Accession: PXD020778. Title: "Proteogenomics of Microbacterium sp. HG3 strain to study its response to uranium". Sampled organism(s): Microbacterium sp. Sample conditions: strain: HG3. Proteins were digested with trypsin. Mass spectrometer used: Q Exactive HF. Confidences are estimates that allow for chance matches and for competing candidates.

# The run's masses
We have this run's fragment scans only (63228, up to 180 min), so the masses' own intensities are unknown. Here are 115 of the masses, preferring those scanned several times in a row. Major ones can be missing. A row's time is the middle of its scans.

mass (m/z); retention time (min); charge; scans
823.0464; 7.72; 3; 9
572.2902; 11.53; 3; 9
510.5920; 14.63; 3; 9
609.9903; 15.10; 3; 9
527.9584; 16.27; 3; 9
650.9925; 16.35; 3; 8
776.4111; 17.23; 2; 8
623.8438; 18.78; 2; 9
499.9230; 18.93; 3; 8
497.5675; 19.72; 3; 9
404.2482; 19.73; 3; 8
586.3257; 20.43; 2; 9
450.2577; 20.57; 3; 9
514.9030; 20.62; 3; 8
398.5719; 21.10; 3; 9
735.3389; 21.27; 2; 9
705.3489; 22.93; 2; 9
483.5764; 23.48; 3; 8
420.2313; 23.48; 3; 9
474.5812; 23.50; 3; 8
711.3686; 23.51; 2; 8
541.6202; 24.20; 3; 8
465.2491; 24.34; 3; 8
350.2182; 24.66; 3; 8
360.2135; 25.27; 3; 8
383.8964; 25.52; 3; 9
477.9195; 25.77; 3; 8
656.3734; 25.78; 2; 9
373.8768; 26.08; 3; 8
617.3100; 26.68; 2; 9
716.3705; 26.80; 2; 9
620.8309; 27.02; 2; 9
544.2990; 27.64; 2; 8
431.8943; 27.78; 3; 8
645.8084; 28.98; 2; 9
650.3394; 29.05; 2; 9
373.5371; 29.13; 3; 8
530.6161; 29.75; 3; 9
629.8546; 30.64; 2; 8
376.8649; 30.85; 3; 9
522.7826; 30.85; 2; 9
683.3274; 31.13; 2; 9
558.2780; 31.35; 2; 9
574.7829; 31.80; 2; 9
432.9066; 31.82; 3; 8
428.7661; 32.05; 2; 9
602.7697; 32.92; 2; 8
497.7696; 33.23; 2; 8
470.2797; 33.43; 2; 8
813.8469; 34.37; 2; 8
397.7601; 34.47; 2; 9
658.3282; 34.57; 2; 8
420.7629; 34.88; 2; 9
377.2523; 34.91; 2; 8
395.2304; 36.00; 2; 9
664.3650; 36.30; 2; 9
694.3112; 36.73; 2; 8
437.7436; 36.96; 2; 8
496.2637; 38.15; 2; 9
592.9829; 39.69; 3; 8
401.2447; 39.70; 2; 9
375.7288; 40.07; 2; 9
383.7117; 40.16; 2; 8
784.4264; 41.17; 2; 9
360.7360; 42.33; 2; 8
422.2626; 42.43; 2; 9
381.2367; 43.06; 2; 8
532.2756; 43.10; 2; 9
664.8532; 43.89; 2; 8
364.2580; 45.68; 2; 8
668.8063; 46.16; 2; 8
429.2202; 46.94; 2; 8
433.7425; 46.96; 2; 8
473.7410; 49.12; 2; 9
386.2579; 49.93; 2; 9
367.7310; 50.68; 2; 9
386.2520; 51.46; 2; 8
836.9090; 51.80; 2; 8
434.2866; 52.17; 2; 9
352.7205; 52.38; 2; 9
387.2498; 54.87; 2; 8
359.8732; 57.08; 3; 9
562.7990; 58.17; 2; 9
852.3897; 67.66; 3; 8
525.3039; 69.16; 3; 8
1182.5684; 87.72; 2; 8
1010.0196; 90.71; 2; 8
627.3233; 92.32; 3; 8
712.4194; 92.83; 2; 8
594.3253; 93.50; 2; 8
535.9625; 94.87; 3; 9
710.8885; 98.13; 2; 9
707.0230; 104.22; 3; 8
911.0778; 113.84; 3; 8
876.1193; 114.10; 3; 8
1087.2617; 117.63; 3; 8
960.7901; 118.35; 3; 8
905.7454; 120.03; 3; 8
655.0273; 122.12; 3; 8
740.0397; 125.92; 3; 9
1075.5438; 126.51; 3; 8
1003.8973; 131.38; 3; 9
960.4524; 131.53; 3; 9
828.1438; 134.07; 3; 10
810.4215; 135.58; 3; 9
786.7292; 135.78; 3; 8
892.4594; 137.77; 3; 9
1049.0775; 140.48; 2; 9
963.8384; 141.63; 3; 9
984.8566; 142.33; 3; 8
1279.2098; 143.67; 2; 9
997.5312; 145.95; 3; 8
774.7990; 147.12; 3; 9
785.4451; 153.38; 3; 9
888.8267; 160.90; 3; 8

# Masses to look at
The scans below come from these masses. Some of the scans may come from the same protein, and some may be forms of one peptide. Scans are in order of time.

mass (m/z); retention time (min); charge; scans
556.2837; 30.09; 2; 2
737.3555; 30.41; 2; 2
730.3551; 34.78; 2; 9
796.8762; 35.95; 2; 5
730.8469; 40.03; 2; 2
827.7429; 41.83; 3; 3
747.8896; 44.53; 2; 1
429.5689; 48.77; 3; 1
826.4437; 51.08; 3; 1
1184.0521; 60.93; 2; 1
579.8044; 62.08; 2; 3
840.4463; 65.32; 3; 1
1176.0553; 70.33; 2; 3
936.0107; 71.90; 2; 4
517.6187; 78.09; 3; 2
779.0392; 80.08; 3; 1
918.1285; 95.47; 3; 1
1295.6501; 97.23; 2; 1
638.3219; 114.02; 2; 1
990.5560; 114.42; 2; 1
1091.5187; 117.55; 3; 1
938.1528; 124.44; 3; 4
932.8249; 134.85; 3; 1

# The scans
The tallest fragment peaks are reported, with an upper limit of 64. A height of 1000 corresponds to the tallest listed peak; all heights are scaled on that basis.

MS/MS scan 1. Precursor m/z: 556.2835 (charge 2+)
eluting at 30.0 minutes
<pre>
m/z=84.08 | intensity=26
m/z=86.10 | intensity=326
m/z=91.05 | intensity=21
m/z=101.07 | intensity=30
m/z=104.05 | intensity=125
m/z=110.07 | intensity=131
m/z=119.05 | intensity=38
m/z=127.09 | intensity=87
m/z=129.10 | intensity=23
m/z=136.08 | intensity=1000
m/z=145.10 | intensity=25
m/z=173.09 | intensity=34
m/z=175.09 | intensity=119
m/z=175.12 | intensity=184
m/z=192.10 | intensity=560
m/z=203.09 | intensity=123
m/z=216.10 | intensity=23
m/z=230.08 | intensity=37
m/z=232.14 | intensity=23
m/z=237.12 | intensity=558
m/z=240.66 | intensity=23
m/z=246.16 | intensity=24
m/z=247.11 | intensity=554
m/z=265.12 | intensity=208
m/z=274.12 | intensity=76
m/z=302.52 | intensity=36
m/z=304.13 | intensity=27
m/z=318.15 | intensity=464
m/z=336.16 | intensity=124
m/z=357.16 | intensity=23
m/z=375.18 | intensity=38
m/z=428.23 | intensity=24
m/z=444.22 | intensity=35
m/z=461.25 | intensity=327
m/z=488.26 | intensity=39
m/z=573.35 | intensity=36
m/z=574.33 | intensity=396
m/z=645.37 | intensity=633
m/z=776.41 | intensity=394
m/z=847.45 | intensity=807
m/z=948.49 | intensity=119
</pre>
Leading candidate: YTAMALSQAR, probability 99%
Peaks accounted for: imm(L/I) 86.10; imm(Q) 101.07; imm(M) 104.05; imm(Y) 136.08; internal-TA-CO 145.10; internal-TA 173.09; internal-AM-CO 175.09; y1 175.12; internal-AM 203.09; internal-SQ 216.10; a2 237.12; y2 246.16; b2-H2O 247.11; b2 265.12; internal-AMA 274.12; internal-TAM 304.13; b3-H2O 318.15; b3 336.16; y4-NH3 444.22; y4 461.25; y5 574.33; y6 645.37; y7 776.41; y8 847.45; y9 948.49

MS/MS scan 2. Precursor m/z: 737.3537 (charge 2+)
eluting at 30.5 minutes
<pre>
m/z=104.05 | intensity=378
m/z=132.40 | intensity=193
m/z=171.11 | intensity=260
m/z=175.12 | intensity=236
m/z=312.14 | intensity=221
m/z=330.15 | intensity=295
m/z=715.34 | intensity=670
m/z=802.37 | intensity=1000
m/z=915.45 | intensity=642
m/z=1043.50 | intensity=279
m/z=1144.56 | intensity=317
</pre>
Leading candidate: TPMTQLSPADQER, probability 99%
Peaks accounted for: imm(M) 104.05; a2 171.11; y1 175.12; b3-H2O 312.14; b3 330.15; y6 715.34; y7 802.37; y8 915.45; y10 1144.56

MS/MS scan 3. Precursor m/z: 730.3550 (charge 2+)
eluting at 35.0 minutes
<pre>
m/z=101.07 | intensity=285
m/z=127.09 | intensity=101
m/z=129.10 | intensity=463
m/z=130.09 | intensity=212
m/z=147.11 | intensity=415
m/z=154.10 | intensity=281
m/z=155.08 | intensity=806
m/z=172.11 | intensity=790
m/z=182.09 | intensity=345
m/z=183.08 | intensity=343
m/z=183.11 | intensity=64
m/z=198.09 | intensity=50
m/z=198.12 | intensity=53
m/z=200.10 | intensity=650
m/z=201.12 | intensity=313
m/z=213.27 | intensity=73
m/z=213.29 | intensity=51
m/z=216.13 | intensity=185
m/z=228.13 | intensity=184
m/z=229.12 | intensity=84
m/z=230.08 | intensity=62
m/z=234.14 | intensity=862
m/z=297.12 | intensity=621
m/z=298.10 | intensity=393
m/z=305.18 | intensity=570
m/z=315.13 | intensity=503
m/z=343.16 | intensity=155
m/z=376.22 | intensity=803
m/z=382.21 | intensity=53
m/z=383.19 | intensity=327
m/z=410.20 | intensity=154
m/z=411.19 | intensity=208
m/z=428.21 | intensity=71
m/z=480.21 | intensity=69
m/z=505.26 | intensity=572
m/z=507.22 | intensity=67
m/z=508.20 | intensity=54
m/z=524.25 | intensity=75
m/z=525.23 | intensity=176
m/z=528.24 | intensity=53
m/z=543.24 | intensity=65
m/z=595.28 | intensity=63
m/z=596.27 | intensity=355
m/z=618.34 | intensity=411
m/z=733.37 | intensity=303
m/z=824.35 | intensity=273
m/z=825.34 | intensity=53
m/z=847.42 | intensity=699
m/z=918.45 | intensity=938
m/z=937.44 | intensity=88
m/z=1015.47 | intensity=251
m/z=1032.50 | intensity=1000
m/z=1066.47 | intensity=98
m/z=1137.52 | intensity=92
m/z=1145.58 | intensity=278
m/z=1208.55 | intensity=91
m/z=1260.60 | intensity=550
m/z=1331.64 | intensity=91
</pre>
Leading candidate: QADLNANDIEAASK, probability 99%
Peaks accounted for: a1 101.07; y1-H2O 129.10; y1-NH3 130.09; y1 147.11; a2 172.11; b2-H2O 182.09; b2-NH3 183.08; b2 200.10; internal-DL-CO 201.12; y2-H2O 216.13; internal-LN 228.13; internal-DL 229.12; internal-ND 230.08; y2 234.14; b3-H2O 297.12; b3-NH3 298.10; y3 305.18; b3 315.13; internal-DLN 343.16; y4 376.22; b4-H2O 410.20; b4-NH3 411.19; b4 428.21; y5 505.26; b5-H2O 524.25; b5-NH3 525.23; b6-H2O 595.28; b6-NH3 596.27; y6 618.34; y7 733.37; b8-H2O 824.35; b8-NH3 825.34; y8 847.42; y9 918.45; b9-H2O 937.44; y10-NH3 1015.47; y10 1032.50; b10-H2O 1066.47; b11-H2O 1137.52; y11 1145.58; b12-H2O 1208.55; y12 1260.60; y13 1331.64

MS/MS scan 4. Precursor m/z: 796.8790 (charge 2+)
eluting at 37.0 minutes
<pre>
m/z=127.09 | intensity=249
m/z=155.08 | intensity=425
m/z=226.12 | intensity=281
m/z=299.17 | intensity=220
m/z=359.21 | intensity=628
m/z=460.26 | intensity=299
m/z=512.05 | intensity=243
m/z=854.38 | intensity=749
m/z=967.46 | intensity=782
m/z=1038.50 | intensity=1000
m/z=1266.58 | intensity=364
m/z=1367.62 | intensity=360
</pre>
Leading candidate: GPATNNALC[Carbamidomethyl]AYTPSR, probability 99%
From: Amidase (F6W70_02380, A0AAD3ZZ35, Microbacterium maritypicum)
Peaks accounted for: a2 127.09; b2 155.08; b3 226.12; internal-NAL 299.17; y3 359.21; y4 460.26; y7 854.38; y8 967.46; y9 1038.50; y11 1266.58; y12 1367.62

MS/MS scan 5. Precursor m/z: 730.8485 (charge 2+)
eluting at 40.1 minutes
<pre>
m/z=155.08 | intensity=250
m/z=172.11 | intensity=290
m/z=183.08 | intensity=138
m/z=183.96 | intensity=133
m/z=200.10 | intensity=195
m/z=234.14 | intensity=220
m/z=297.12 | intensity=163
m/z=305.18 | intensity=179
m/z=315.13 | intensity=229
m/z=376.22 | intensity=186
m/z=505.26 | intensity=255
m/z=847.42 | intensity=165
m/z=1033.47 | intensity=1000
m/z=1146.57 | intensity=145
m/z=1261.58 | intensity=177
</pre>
Relative to scan 3, the neutral mass is about 0.99 Da heavier. Recurring here: that scan's b2, b3, y2, y3, y4, y5 and y8. Moved by the same mass: scan 3's y10 to 1033.47, y11 to 1146.57, y12 to 1261.58.
Leading candidate: QADLN[Deamidated]ANDIEAASK, probability 90%
Peaks accounted for: a2 172.11; b2-NH3 183.08; b2 200.10; y2 234.14; b3-H2O 297.12; y3 305.18; b3 315.13; y4 376.22; y5 505.26; y8 847.42; y10 1033.47; y11 1146.57; y12 1261.58

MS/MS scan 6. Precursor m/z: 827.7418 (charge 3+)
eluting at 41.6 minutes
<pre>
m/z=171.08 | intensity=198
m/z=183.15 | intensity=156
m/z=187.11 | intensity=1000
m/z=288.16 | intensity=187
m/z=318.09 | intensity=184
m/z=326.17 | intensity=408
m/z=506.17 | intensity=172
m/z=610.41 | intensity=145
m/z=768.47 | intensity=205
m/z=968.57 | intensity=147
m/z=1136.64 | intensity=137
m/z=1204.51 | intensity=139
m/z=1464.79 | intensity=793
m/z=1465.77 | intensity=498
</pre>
Leading candidate: SVTSSDDPIDPSSGPAAESAPRPLK, probability 90%
Peaks accounted for: b2 187.11; b3 288.16; internal-SDD 318.09; internal-DPI 326.17; y5 610.41; y7 768.47; y9 968.57; y11 1136.64; y15 1464.79

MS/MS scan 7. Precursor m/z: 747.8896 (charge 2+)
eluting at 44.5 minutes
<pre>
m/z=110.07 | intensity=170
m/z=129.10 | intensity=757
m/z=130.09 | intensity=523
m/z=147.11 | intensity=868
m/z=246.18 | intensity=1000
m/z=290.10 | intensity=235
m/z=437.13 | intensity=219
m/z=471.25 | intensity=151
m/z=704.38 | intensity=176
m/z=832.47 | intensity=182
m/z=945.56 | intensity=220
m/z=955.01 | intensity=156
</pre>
Leading candidate: SSDM[Oxidation]ILKLETDVK, probability 99%
From: Extracellular solute-binding protein (PWF71_02390, A0AAJ5VC53, Microbacterium maritypicum)
Peaks accounted for: y1-H2O 129.10; y1-NH3 130.09; y1 147.11; y2 246.18; b3 290.10; b4 437.13; y6 704.38; y7 832.47; y8 945.56

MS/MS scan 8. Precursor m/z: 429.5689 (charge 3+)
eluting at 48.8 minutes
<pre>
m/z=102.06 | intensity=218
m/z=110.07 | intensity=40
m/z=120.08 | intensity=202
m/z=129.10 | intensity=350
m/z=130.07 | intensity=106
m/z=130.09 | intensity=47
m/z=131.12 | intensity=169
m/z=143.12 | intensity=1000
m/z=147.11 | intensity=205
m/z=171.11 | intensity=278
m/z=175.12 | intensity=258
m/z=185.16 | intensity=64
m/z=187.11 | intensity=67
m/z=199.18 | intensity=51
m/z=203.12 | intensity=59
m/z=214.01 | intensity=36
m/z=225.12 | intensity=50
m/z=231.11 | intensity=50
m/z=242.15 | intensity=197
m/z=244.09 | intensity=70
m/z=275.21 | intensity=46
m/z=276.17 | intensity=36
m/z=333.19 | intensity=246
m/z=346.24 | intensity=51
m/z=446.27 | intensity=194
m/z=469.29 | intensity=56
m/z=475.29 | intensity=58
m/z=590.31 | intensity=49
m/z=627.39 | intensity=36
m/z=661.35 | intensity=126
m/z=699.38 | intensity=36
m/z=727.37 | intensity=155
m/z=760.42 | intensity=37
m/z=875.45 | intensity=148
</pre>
Leading candidate: GLLQDVADEAKK, probability 99%
From: Extracellular solute-binding protein (PWF71_02390, A0AAJ5VC53, Microbacterium maritypicum)
Peaks accounted for: imm(E) 102.06; y1-H2O 129.10; y1-NH3 130.09; a2 143.12; y1 147.11; b2 171.11; internal-LQ 242.15; internal-QD 244.09; y2 275.21; y3 346.24; y4 475.29; y5 590.31; y6 661.35; y7 760.42; y8 875.45

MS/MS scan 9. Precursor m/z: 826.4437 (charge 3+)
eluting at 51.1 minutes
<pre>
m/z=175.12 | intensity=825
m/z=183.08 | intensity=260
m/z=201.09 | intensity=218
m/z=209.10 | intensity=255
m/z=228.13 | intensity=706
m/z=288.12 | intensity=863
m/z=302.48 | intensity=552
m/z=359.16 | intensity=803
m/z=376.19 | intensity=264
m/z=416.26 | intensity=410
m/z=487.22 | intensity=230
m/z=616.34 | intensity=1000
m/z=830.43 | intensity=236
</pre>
Leading candidate: SAEAQPEVIVRPVRDVDAEALGR, probability 90%
From: GNAT family N-acetyltransferase (F6W70_01710, A0AAD3ZYN5, Microbacterium maritypicum)
Peaks accounted for: y1 175.12; internal-AE-H2O 183.08; internal-AE 201.09; b3 288.12; b4 359.16; y4 416.26; b5 487.22; y6 616.34; y8 830.43

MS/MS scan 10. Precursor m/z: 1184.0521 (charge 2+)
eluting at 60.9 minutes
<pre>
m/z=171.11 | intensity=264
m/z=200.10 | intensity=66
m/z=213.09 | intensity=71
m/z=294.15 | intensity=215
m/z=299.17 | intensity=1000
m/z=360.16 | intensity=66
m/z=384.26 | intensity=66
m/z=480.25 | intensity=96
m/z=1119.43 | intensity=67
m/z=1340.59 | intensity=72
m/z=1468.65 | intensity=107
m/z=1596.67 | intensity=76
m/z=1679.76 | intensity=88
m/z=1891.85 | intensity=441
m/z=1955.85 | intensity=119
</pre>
Leading candidate: VAQLPDFGAGAM[Oxidation]SGPDGGSGVSVM[Oxidation]K, probability 90%
From: Extracellular solute-binding protein (PWF71_02390, A0AAJ5VC53, Microbacterium maritypicum)
Peaks accounted for: b2 171.11; internal-AQ 200.10; internal-PD 213.09; y2 294.15; b3 299.17; internal-PDF 360.16; y4 480.25; y14 1340.59; y16 1468.65; y19-CH4SO 1679.76; y21-CH4SO 1891.85; y21 1955.85

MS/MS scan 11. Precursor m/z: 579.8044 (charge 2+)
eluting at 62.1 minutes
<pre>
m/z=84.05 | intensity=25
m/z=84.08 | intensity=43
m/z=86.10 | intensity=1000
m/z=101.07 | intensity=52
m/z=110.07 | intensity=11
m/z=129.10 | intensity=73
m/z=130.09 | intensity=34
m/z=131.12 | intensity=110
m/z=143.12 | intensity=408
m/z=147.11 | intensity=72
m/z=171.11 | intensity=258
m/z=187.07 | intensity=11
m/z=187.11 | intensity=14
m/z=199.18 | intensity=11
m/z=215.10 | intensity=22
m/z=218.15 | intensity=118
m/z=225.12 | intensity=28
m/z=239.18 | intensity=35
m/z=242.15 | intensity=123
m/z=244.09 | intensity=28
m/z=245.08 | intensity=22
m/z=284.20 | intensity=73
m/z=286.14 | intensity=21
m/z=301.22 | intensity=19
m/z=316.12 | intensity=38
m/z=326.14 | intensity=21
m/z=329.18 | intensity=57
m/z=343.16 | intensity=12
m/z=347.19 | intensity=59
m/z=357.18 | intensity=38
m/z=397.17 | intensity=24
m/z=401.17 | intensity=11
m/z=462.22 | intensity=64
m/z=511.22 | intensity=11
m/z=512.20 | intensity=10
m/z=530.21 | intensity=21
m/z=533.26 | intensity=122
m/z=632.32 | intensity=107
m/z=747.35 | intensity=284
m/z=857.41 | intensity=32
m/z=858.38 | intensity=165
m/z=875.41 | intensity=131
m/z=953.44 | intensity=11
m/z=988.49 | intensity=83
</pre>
Relative to scan 8, the neutral mass is about 128.09 Da lighter. Shared peaks include that scan's b2 and y1. Shifted by that mass: that scan's y3 to 218.15 (y2 here), y4 to 347.19 (y3 here), y5 to 462.22 (y4 here), y6 to 533.26 (y5 here), y7 to 632.32 (y6 here).
Leading candidate: GLLQDVADEAK, probability 99%
From: Extracellular solute-binding protein (PWF71_02390, A0AAJ5VC53, Microbacterium maritypicum)
Peaks accounted for: imm(E-H2O) 84.05; imm(K-NH3) 84.08; imm(L/I) 86.10; imm(Q) 101.07; y1-H2O 129.10; y1-NH3 130.09; a2 143.12; y1 147.11; b2 171.11; internal-AD 187.07; internal-DV-CO 187.11; internal-DV 215.10; y2 218.15; internal-LQ 242.15; internal-QD 244.09; internal-DE 245.08; b3 284.20; internal-DVA 286.14; internal-ADE 316.12; y3-H2O 329.18; internal-QDV 343.16; y3 347.19; internal-LQD 357.18; internal-DVAD 401.17; y4 462.22; y5 533.26; y6 632.32; y7 747.35; y8-H2O 857.41; y8-NH3 858.38; y8 875.41; y9 988.49

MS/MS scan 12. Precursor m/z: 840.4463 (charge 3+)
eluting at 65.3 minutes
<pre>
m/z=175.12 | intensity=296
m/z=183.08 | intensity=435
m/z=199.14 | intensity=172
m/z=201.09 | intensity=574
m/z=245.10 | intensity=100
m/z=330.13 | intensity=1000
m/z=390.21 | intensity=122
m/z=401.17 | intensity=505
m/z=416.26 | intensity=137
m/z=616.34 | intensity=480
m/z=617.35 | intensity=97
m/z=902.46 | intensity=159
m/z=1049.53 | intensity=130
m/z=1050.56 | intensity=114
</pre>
Relative to scan 9, the neutral mass is about 42.01 Da heavier. Recurring here: scan 9's y1, y4 and y6. Moved by the same mass: scan 9's b3 to 330.13, b4 to 401.17.
Leading candidate: [Acetyl]-SAEAQPEVIVRPVRDVDAEALGR, probability 90%
From: GNAT family N-acetyltransferase (F6W70_01710, A0AAD3ZYN5, Microbacterium maritypicum)
Peaks accounted for: y1 175.12; b2-H2O 183.08; b2 201.09; b3 330.13; b4 401.17; y4 416.26; y6 616.34

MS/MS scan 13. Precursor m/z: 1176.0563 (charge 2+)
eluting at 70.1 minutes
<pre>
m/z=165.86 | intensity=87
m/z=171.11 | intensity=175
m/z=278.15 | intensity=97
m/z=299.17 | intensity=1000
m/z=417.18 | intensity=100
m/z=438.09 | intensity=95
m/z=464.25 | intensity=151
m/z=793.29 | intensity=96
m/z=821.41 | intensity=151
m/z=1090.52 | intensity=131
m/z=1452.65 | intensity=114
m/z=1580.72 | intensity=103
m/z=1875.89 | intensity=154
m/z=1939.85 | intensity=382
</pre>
Relative to scan 10, this peptide measures about 15.99 Da lighter. Shared peaks include scan 10's b2 and b3. Moved by the same mass: scan 10's y2 to 278.15, y4 to 464.25, y16 to 1452.65, y21 to 1939.85.
Leading candidate: VAQLPDFGAGAM[Oxidation]SGPDGGSGVSVMK, probability 90%
From: Extracellular solute-binding protein (PWF71_02390, A0AAJ5VC53, Microbacterium maritypicum)
Peaks accounted for: b2 171.11; y2 278.15; b3 299.17; internal-PDFG 417.18; y4 464.25; y9 821.41; y12 1090.52; y16 1452.65; y18 1580.72; y21 1939.85

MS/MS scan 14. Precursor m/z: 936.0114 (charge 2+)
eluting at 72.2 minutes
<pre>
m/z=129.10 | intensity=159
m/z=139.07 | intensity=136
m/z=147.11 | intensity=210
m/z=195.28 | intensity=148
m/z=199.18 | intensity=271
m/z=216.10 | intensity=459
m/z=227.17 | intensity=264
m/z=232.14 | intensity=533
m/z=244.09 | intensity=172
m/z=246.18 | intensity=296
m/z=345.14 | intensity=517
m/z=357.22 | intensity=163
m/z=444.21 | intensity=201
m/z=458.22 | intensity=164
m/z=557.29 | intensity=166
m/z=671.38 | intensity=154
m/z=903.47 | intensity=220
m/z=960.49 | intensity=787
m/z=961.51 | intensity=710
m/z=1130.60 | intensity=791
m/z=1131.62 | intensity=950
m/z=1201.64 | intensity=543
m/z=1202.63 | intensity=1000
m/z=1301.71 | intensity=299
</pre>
Leading candidate: no confident match

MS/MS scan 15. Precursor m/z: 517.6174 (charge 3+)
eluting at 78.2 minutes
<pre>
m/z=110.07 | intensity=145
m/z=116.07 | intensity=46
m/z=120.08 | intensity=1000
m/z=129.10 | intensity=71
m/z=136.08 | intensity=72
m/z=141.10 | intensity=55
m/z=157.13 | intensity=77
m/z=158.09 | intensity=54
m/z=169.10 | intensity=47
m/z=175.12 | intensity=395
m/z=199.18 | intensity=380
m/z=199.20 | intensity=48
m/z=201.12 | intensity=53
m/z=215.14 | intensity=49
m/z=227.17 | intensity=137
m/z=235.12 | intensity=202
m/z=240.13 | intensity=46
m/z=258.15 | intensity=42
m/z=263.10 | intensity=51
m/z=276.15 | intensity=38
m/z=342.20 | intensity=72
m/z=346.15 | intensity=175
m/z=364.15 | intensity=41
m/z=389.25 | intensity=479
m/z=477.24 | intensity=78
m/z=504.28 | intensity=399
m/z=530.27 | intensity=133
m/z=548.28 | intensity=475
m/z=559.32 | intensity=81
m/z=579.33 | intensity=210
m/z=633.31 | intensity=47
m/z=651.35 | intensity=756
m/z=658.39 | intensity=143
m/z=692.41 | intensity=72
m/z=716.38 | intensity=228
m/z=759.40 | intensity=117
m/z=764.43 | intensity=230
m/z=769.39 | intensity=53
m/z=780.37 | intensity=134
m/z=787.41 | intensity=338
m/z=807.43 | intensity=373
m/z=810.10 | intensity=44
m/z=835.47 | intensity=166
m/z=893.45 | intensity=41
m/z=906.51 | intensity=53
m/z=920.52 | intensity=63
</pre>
Leading candidate: HPELAPAALFDTLR, probability 99%
Peaks accounted for: imm(H) 110.07; imm(F) 120.08; internal-AP-CO 141.10; y1-NH3 158.09; internal-AP 169.10; y1 175.12; internal-TL 215.14; b2 235.12; internal-APA 240.13; internal-FD 263.10; b3-H2O 346.15; b3 364.15; y3 389.25; b4 477.24; y4 504.28; b5-H2O 530.27; b5 548.28; y5 651.35; b7 716.38; y6 764.43; b8-H2O 769.39; b8 787.41; y7 835.47; y8 906.51
Likely also present: ILDLGFVTR (2+, m/z 517.31): b2 227.17; b3 342.20; y5 579.33; y6 692.41; y7 807.43; y8 920.52

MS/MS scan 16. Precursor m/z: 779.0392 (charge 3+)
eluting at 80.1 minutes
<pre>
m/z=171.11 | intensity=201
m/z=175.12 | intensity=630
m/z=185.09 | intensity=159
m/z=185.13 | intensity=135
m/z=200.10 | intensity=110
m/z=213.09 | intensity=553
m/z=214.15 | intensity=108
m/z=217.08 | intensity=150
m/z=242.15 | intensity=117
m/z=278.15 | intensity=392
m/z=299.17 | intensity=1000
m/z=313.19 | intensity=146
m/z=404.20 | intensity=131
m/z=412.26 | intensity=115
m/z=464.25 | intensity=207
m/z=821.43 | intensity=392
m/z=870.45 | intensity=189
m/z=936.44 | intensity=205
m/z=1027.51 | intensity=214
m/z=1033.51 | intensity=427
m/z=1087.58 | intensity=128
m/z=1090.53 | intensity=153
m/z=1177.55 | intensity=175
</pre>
Against scan 13, this peptide measures about 16.00 Da lighter. The peaks in common include scan 13's b2, b3, y2, y4, y9 and y12.
Leading candidate: VAQLPDFGAGAMSGPDGGSGVSVMK, probability 90%
From: Extracellular solute-binding protein (PWF71_02390, A0AAJ5VC53, Microbacterium maritypicum)
Peaks accounted for: b2 171.11; internal-PD-CO 185.09; internal-AQ 200.10; internal-PD 213.09; internal-QL-CO 214.15; internal-QL 242.15; y2 278.15; b3 299.17; internal-AQL 313.19; b4 412.26; y4 464.25; y9 821.43; y10 936.44; b11 1027.51; y11 1033.51; y12 1090.53; y13 1177.55

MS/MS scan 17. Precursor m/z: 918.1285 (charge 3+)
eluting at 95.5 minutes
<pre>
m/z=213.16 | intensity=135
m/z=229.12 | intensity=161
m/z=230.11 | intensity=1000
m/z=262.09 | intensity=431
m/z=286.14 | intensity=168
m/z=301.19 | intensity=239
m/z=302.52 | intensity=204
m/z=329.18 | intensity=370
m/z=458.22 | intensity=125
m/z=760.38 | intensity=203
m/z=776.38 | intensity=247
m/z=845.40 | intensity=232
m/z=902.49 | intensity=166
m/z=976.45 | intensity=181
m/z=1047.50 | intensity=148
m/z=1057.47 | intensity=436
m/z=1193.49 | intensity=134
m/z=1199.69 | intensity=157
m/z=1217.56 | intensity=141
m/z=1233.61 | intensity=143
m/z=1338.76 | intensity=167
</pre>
Leading candidate: TAGVEVESGEQADAAHALIAGWLTAQR picked at isotope +1, probability 60%
Peaks accounted for: b3 230.11; internal-GVE 286.14; a4 301.19; b4 329.18; b5 458.22; y8 902.49; y11 1199.69

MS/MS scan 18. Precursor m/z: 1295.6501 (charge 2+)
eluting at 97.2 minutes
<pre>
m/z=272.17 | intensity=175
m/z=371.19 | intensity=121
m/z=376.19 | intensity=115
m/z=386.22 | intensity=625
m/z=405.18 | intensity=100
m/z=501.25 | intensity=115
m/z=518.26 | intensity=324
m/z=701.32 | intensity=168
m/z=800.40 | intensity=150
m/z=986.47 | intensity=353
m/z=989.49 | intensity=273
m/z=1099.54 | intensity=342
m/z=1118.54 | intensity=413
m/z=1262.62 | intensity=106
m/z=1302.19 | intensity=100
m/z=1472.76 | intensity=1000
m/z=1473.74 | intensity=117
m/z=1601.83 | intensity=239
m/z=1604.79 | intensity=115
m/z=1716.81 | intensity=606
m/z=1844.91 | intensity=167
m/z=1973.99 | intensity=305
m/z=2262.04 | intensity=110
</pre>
Leading candidate: LFDAAVEKDEPLYLWVAEDNPR, probability 99%
From: GNAT family N-acetyltransferase (F6W70_01710, A0AAD3ZYN5, Microbacterium maritypicum)
Peaks accounted for: y2 272.17; internal-AAVE 371.19; b3 376.19; y3 386.22; internal-FDAA 405.18; y4 501.25; b5 518.26; y6 701.32; y7 800.40; y8 986.47; b9 989.49; y9 1099.54; b10 1118.54; y10 1262.62; y12 1472.76; b13-H2O 1473.74; y13 1601.83; b14 1604.79; y14 1716.81; y15 1844.91; y16 1973.99

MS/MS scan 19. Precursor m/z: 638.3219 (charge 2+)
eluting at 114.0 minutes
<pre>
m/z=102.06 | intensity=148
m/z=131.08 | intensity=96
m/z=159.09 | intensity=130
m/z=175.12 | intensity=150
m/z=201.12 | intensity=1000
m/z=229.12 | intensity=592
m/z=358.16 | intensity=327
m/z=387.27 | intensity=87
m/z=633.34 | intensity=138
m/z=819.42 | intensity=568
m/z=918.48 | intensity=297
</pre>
Leading candidate: DLEVWMDVLR, probability 99%
From: Amidase (F6W70_02380, A0AAD3ZZ35, Microbacterium maritypicum)
Peaks accounted for: imm(E) 102.06; imm(W) 159.09; y1 175.12; a2 201.12; b2 229.12; b3 358.16; y3 387.27; y5 633.34; y6 819.42; y7 918.48

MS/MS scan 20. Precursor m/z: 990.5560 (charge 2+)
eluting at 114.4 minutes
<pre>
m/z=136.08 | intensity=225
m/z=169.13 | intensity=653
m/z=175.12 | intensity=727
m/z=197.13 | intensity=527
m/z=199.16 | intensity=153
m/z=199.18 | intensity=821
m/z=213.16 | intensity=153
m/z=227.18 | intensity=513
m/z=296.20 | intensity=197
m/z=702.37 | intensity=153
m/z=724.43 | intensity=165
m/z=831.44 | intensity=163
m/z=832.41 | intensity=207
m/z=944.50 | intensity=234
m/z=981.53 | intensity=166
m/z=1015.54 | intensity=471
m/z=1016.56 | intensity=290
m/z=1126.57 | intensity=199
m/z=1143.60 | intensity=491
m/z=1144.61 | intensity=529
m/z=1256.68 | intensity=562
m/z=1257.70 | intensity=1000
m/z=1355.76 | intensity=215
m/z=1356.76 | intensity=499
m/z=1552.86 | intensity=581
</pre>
Leading candidate: LLSDPVVLQAIEDEALVR, probability 90%
Peaks accounted for: internal-PV-CO 169.13; y1 175.12; internal-PV 197.13; a2 199.18; internal-VL 213.16; b2 227.18; b3-H2O 296.20; y6 702.37; b7 724.43; y8 944.50; y9 1015.54; y10-NH3 1126.57; y10 1143.60; y10 iso1 1144.61; y11 1256.68; y12 1355.76

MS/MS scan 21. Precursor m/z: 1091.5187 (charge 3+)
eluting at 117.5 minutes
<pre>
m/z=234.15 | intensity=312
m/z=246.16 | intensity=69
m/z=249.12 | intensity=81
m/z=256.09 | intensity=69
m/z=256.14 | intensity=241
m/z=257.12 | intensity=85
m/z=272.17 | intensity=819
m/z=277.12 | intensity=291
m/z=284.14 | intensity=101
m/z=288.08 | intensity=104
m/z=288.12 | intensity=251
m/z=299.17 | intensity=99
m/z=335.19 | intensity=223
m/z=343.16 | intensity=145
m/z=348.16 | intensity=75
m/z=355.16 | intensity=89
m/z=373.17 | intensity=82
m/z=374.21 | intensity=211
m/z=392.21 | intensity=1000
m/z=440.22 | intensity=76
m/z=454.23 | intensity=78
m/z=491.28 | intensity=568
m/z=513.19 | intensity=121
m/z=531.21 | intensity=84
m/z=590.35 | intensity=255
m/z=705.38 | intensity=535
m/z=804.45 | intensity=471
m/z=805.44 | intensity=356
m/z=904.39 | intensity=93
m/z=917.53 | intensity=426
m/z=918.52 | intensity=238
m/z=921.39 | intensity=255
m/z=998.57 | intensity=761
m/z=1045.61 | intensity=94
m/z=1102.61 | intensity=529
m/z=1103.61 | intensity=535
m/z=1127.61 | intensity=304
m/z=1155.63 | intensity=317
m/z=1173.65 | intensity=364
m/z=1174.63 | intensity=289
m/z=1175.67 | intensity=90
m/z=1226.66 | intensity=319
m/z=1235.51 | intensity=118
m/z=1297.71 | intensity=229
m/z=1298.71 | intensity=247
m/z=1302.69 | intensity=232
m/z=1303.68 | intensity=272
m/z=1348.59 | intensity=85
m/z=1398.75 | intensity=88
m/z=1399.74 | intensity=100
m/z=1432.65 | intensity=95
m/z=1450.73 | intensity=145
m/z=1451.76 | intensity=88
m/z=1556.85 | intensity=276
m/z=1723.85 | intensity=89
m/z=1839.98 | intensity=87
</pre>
Leading candidate: no confident match
A peptide near this m/z would explain some peaks: TADAGDYNLGQELTVDGTFEAGQLVDVVGTSK (3+, m/z 1090.85): y2 234.15; b3 288.12; y3 335.19; y4 392.21; y5 491.28; b6 531.21; y6 590.35; y7 705.38; y8 804.45; y9 917.53; b9 921.39; y11 1102.61; y12 1173.65; y13 1302.69

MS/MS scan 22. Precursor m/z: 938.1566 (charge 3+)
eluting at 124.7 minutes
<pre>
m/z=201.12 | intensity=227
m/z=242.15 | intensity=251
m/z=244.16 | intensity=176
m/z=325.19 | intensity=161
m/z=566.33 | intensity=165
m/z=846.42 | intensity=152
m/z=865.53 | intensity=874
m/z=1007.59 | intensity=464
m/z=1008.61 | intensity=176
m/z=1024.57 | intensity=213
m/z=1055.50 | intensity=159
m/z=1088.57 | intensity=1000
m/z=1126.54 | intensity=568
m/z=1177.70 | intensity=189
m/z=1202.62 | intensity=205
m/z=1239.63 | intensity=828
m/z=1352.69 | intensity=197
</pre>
Leading candidate: DSLVSHLTSDALIQMLPTLESGM[Oxidation]IPK, probability 60%
Peaks accounted for: internal-SL 201.12; internal-IQ 242.15; y2 244.16; y10-CH4SO 1024.57; b10 1055.50; y10 1088.57; b11 1126.54; b12 1239.63; b13 1352.69

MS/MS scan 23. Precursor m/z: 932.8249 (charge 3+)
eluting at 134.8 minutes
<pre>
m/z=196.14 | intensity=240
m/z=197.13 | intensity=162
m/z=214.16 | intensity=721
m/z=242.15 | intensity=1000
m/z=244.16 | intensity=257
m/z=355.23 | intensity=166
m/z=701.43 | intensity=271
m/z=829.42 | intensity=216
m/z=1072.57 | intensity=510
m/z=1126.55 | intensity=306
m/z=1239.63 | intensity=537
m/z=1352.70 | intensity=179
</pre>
Leading candidate: DSLVSHLTSDALIQMLPTLESGMIPK, probability 60%
Peaks accounted for: y2 244.16; y10 1072.57; b11 1126.55; b12 1239.63; b13 1352.70

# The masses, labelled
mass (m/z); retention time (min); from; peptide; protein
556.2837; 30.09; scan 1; YTAMALSQAR; -
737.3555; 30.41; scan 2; TPMTQLSPADQER; -
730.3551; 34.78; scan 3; QADLNANDIEAASK; -
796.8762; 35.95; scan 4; GPATNNALC[Carbamidomethyl]AYTPSR; Amidase (A0AAD3ZZ35)
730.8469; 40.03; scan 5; QADLN[Deamidated]ANDIEAASK; -
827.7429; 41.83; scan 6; SVTSSDDPIDPSSGPAAESAPRPLK; -
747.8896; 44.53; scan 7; SSDM[Oxidation]ILKLETDVK; Extracellular solute-binding protein (A0AAJ5VC53)
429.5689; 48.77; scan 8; GLLQDVADEAKK; Extracellular solute-binding protein (A0AAJ5VC53)
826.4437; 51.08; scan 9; SAEAQPEVIVRPVRDVDAEALGR; GNAT family N-acetyltransferase (A0AAD3ZYN5)
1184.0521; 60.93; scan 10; VAQLPDFGAGAM[Oxidation]SGPDGGSGVSVM[Oxidation]K; Extracellular solute-binding protein (A0AAJ5VC53)
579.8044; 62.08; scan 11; GLLQDVADEAK; Extracellular solute-binding protein (A0AAJ5VC53)
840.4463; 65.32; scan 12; [Acetyl]-SAEAQPEVIVRPVRDVDAEALGR; GNAT family N-acetyltransferase (A0AAD3ZYN5)
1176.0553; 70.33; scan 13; VAQLPDFGAGAM[Oxidation]SGPDGGSGVSVMK; Extracellular solute-binding protein (A0AAJ5VC53)
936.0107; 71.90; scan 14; unlabelled; -
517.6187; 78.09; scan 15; HPELAPAALFDTLR; -
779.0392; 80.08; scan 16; VAQLPDFGAGAMSGPDGGSGVSVMK; Extracellular solute-binding protein (A0AAJ5VC53)
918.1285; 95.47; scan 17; TAGVEVESGEQADAAHALIAGWLTAQR picked at isotope +1 (uncertain); -
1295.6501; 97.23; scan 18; LFDAAVEKDEPLYLWVAEDNPR; GNAT family N-acetyltransferase (A0AAD3ZYN5)
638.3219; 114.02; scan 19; DLEVWMDVLR; Amidase (A0AAD3ZZ35)
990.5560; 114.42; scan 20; LLSDPVVLQAIEDEALVR; -
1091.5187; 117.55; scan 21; unlabelled; -
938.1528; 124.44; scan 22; DSLVSHLTSDALIQMLPTLESGM[Oxidation]IPK (uncertain); -
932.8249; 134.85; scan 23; DSLVSHLTSDALIQMLPTLESGMIPK (uncertain); -

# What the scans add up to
- Scans 4 and 19: 2 peptides of Amidase (F6W70_02380, A0AAD3ZZ35, Microbacterium maritypicum). These scans cover residues 189-203 and 459-468 of its 571 residues.
- Scans 7, 8, 10, 11, 13 and 16: 4 peptides of Extracellular solute-binding protein (PWF71_02390, A0AAJ5VC53, Microbacterium maritypicum). These scans cover residues 84-96, 118-129 and 298-322 of its 437 residues.
- Scans 9, 12 and 18: 2 peptides of GNAT family N-acetyltransferase (F6W70_01710, A0AAD3ZYN5, Microbacterium maritypicum). These scans cover residues 31-53 and 143-164 of its 198 residues.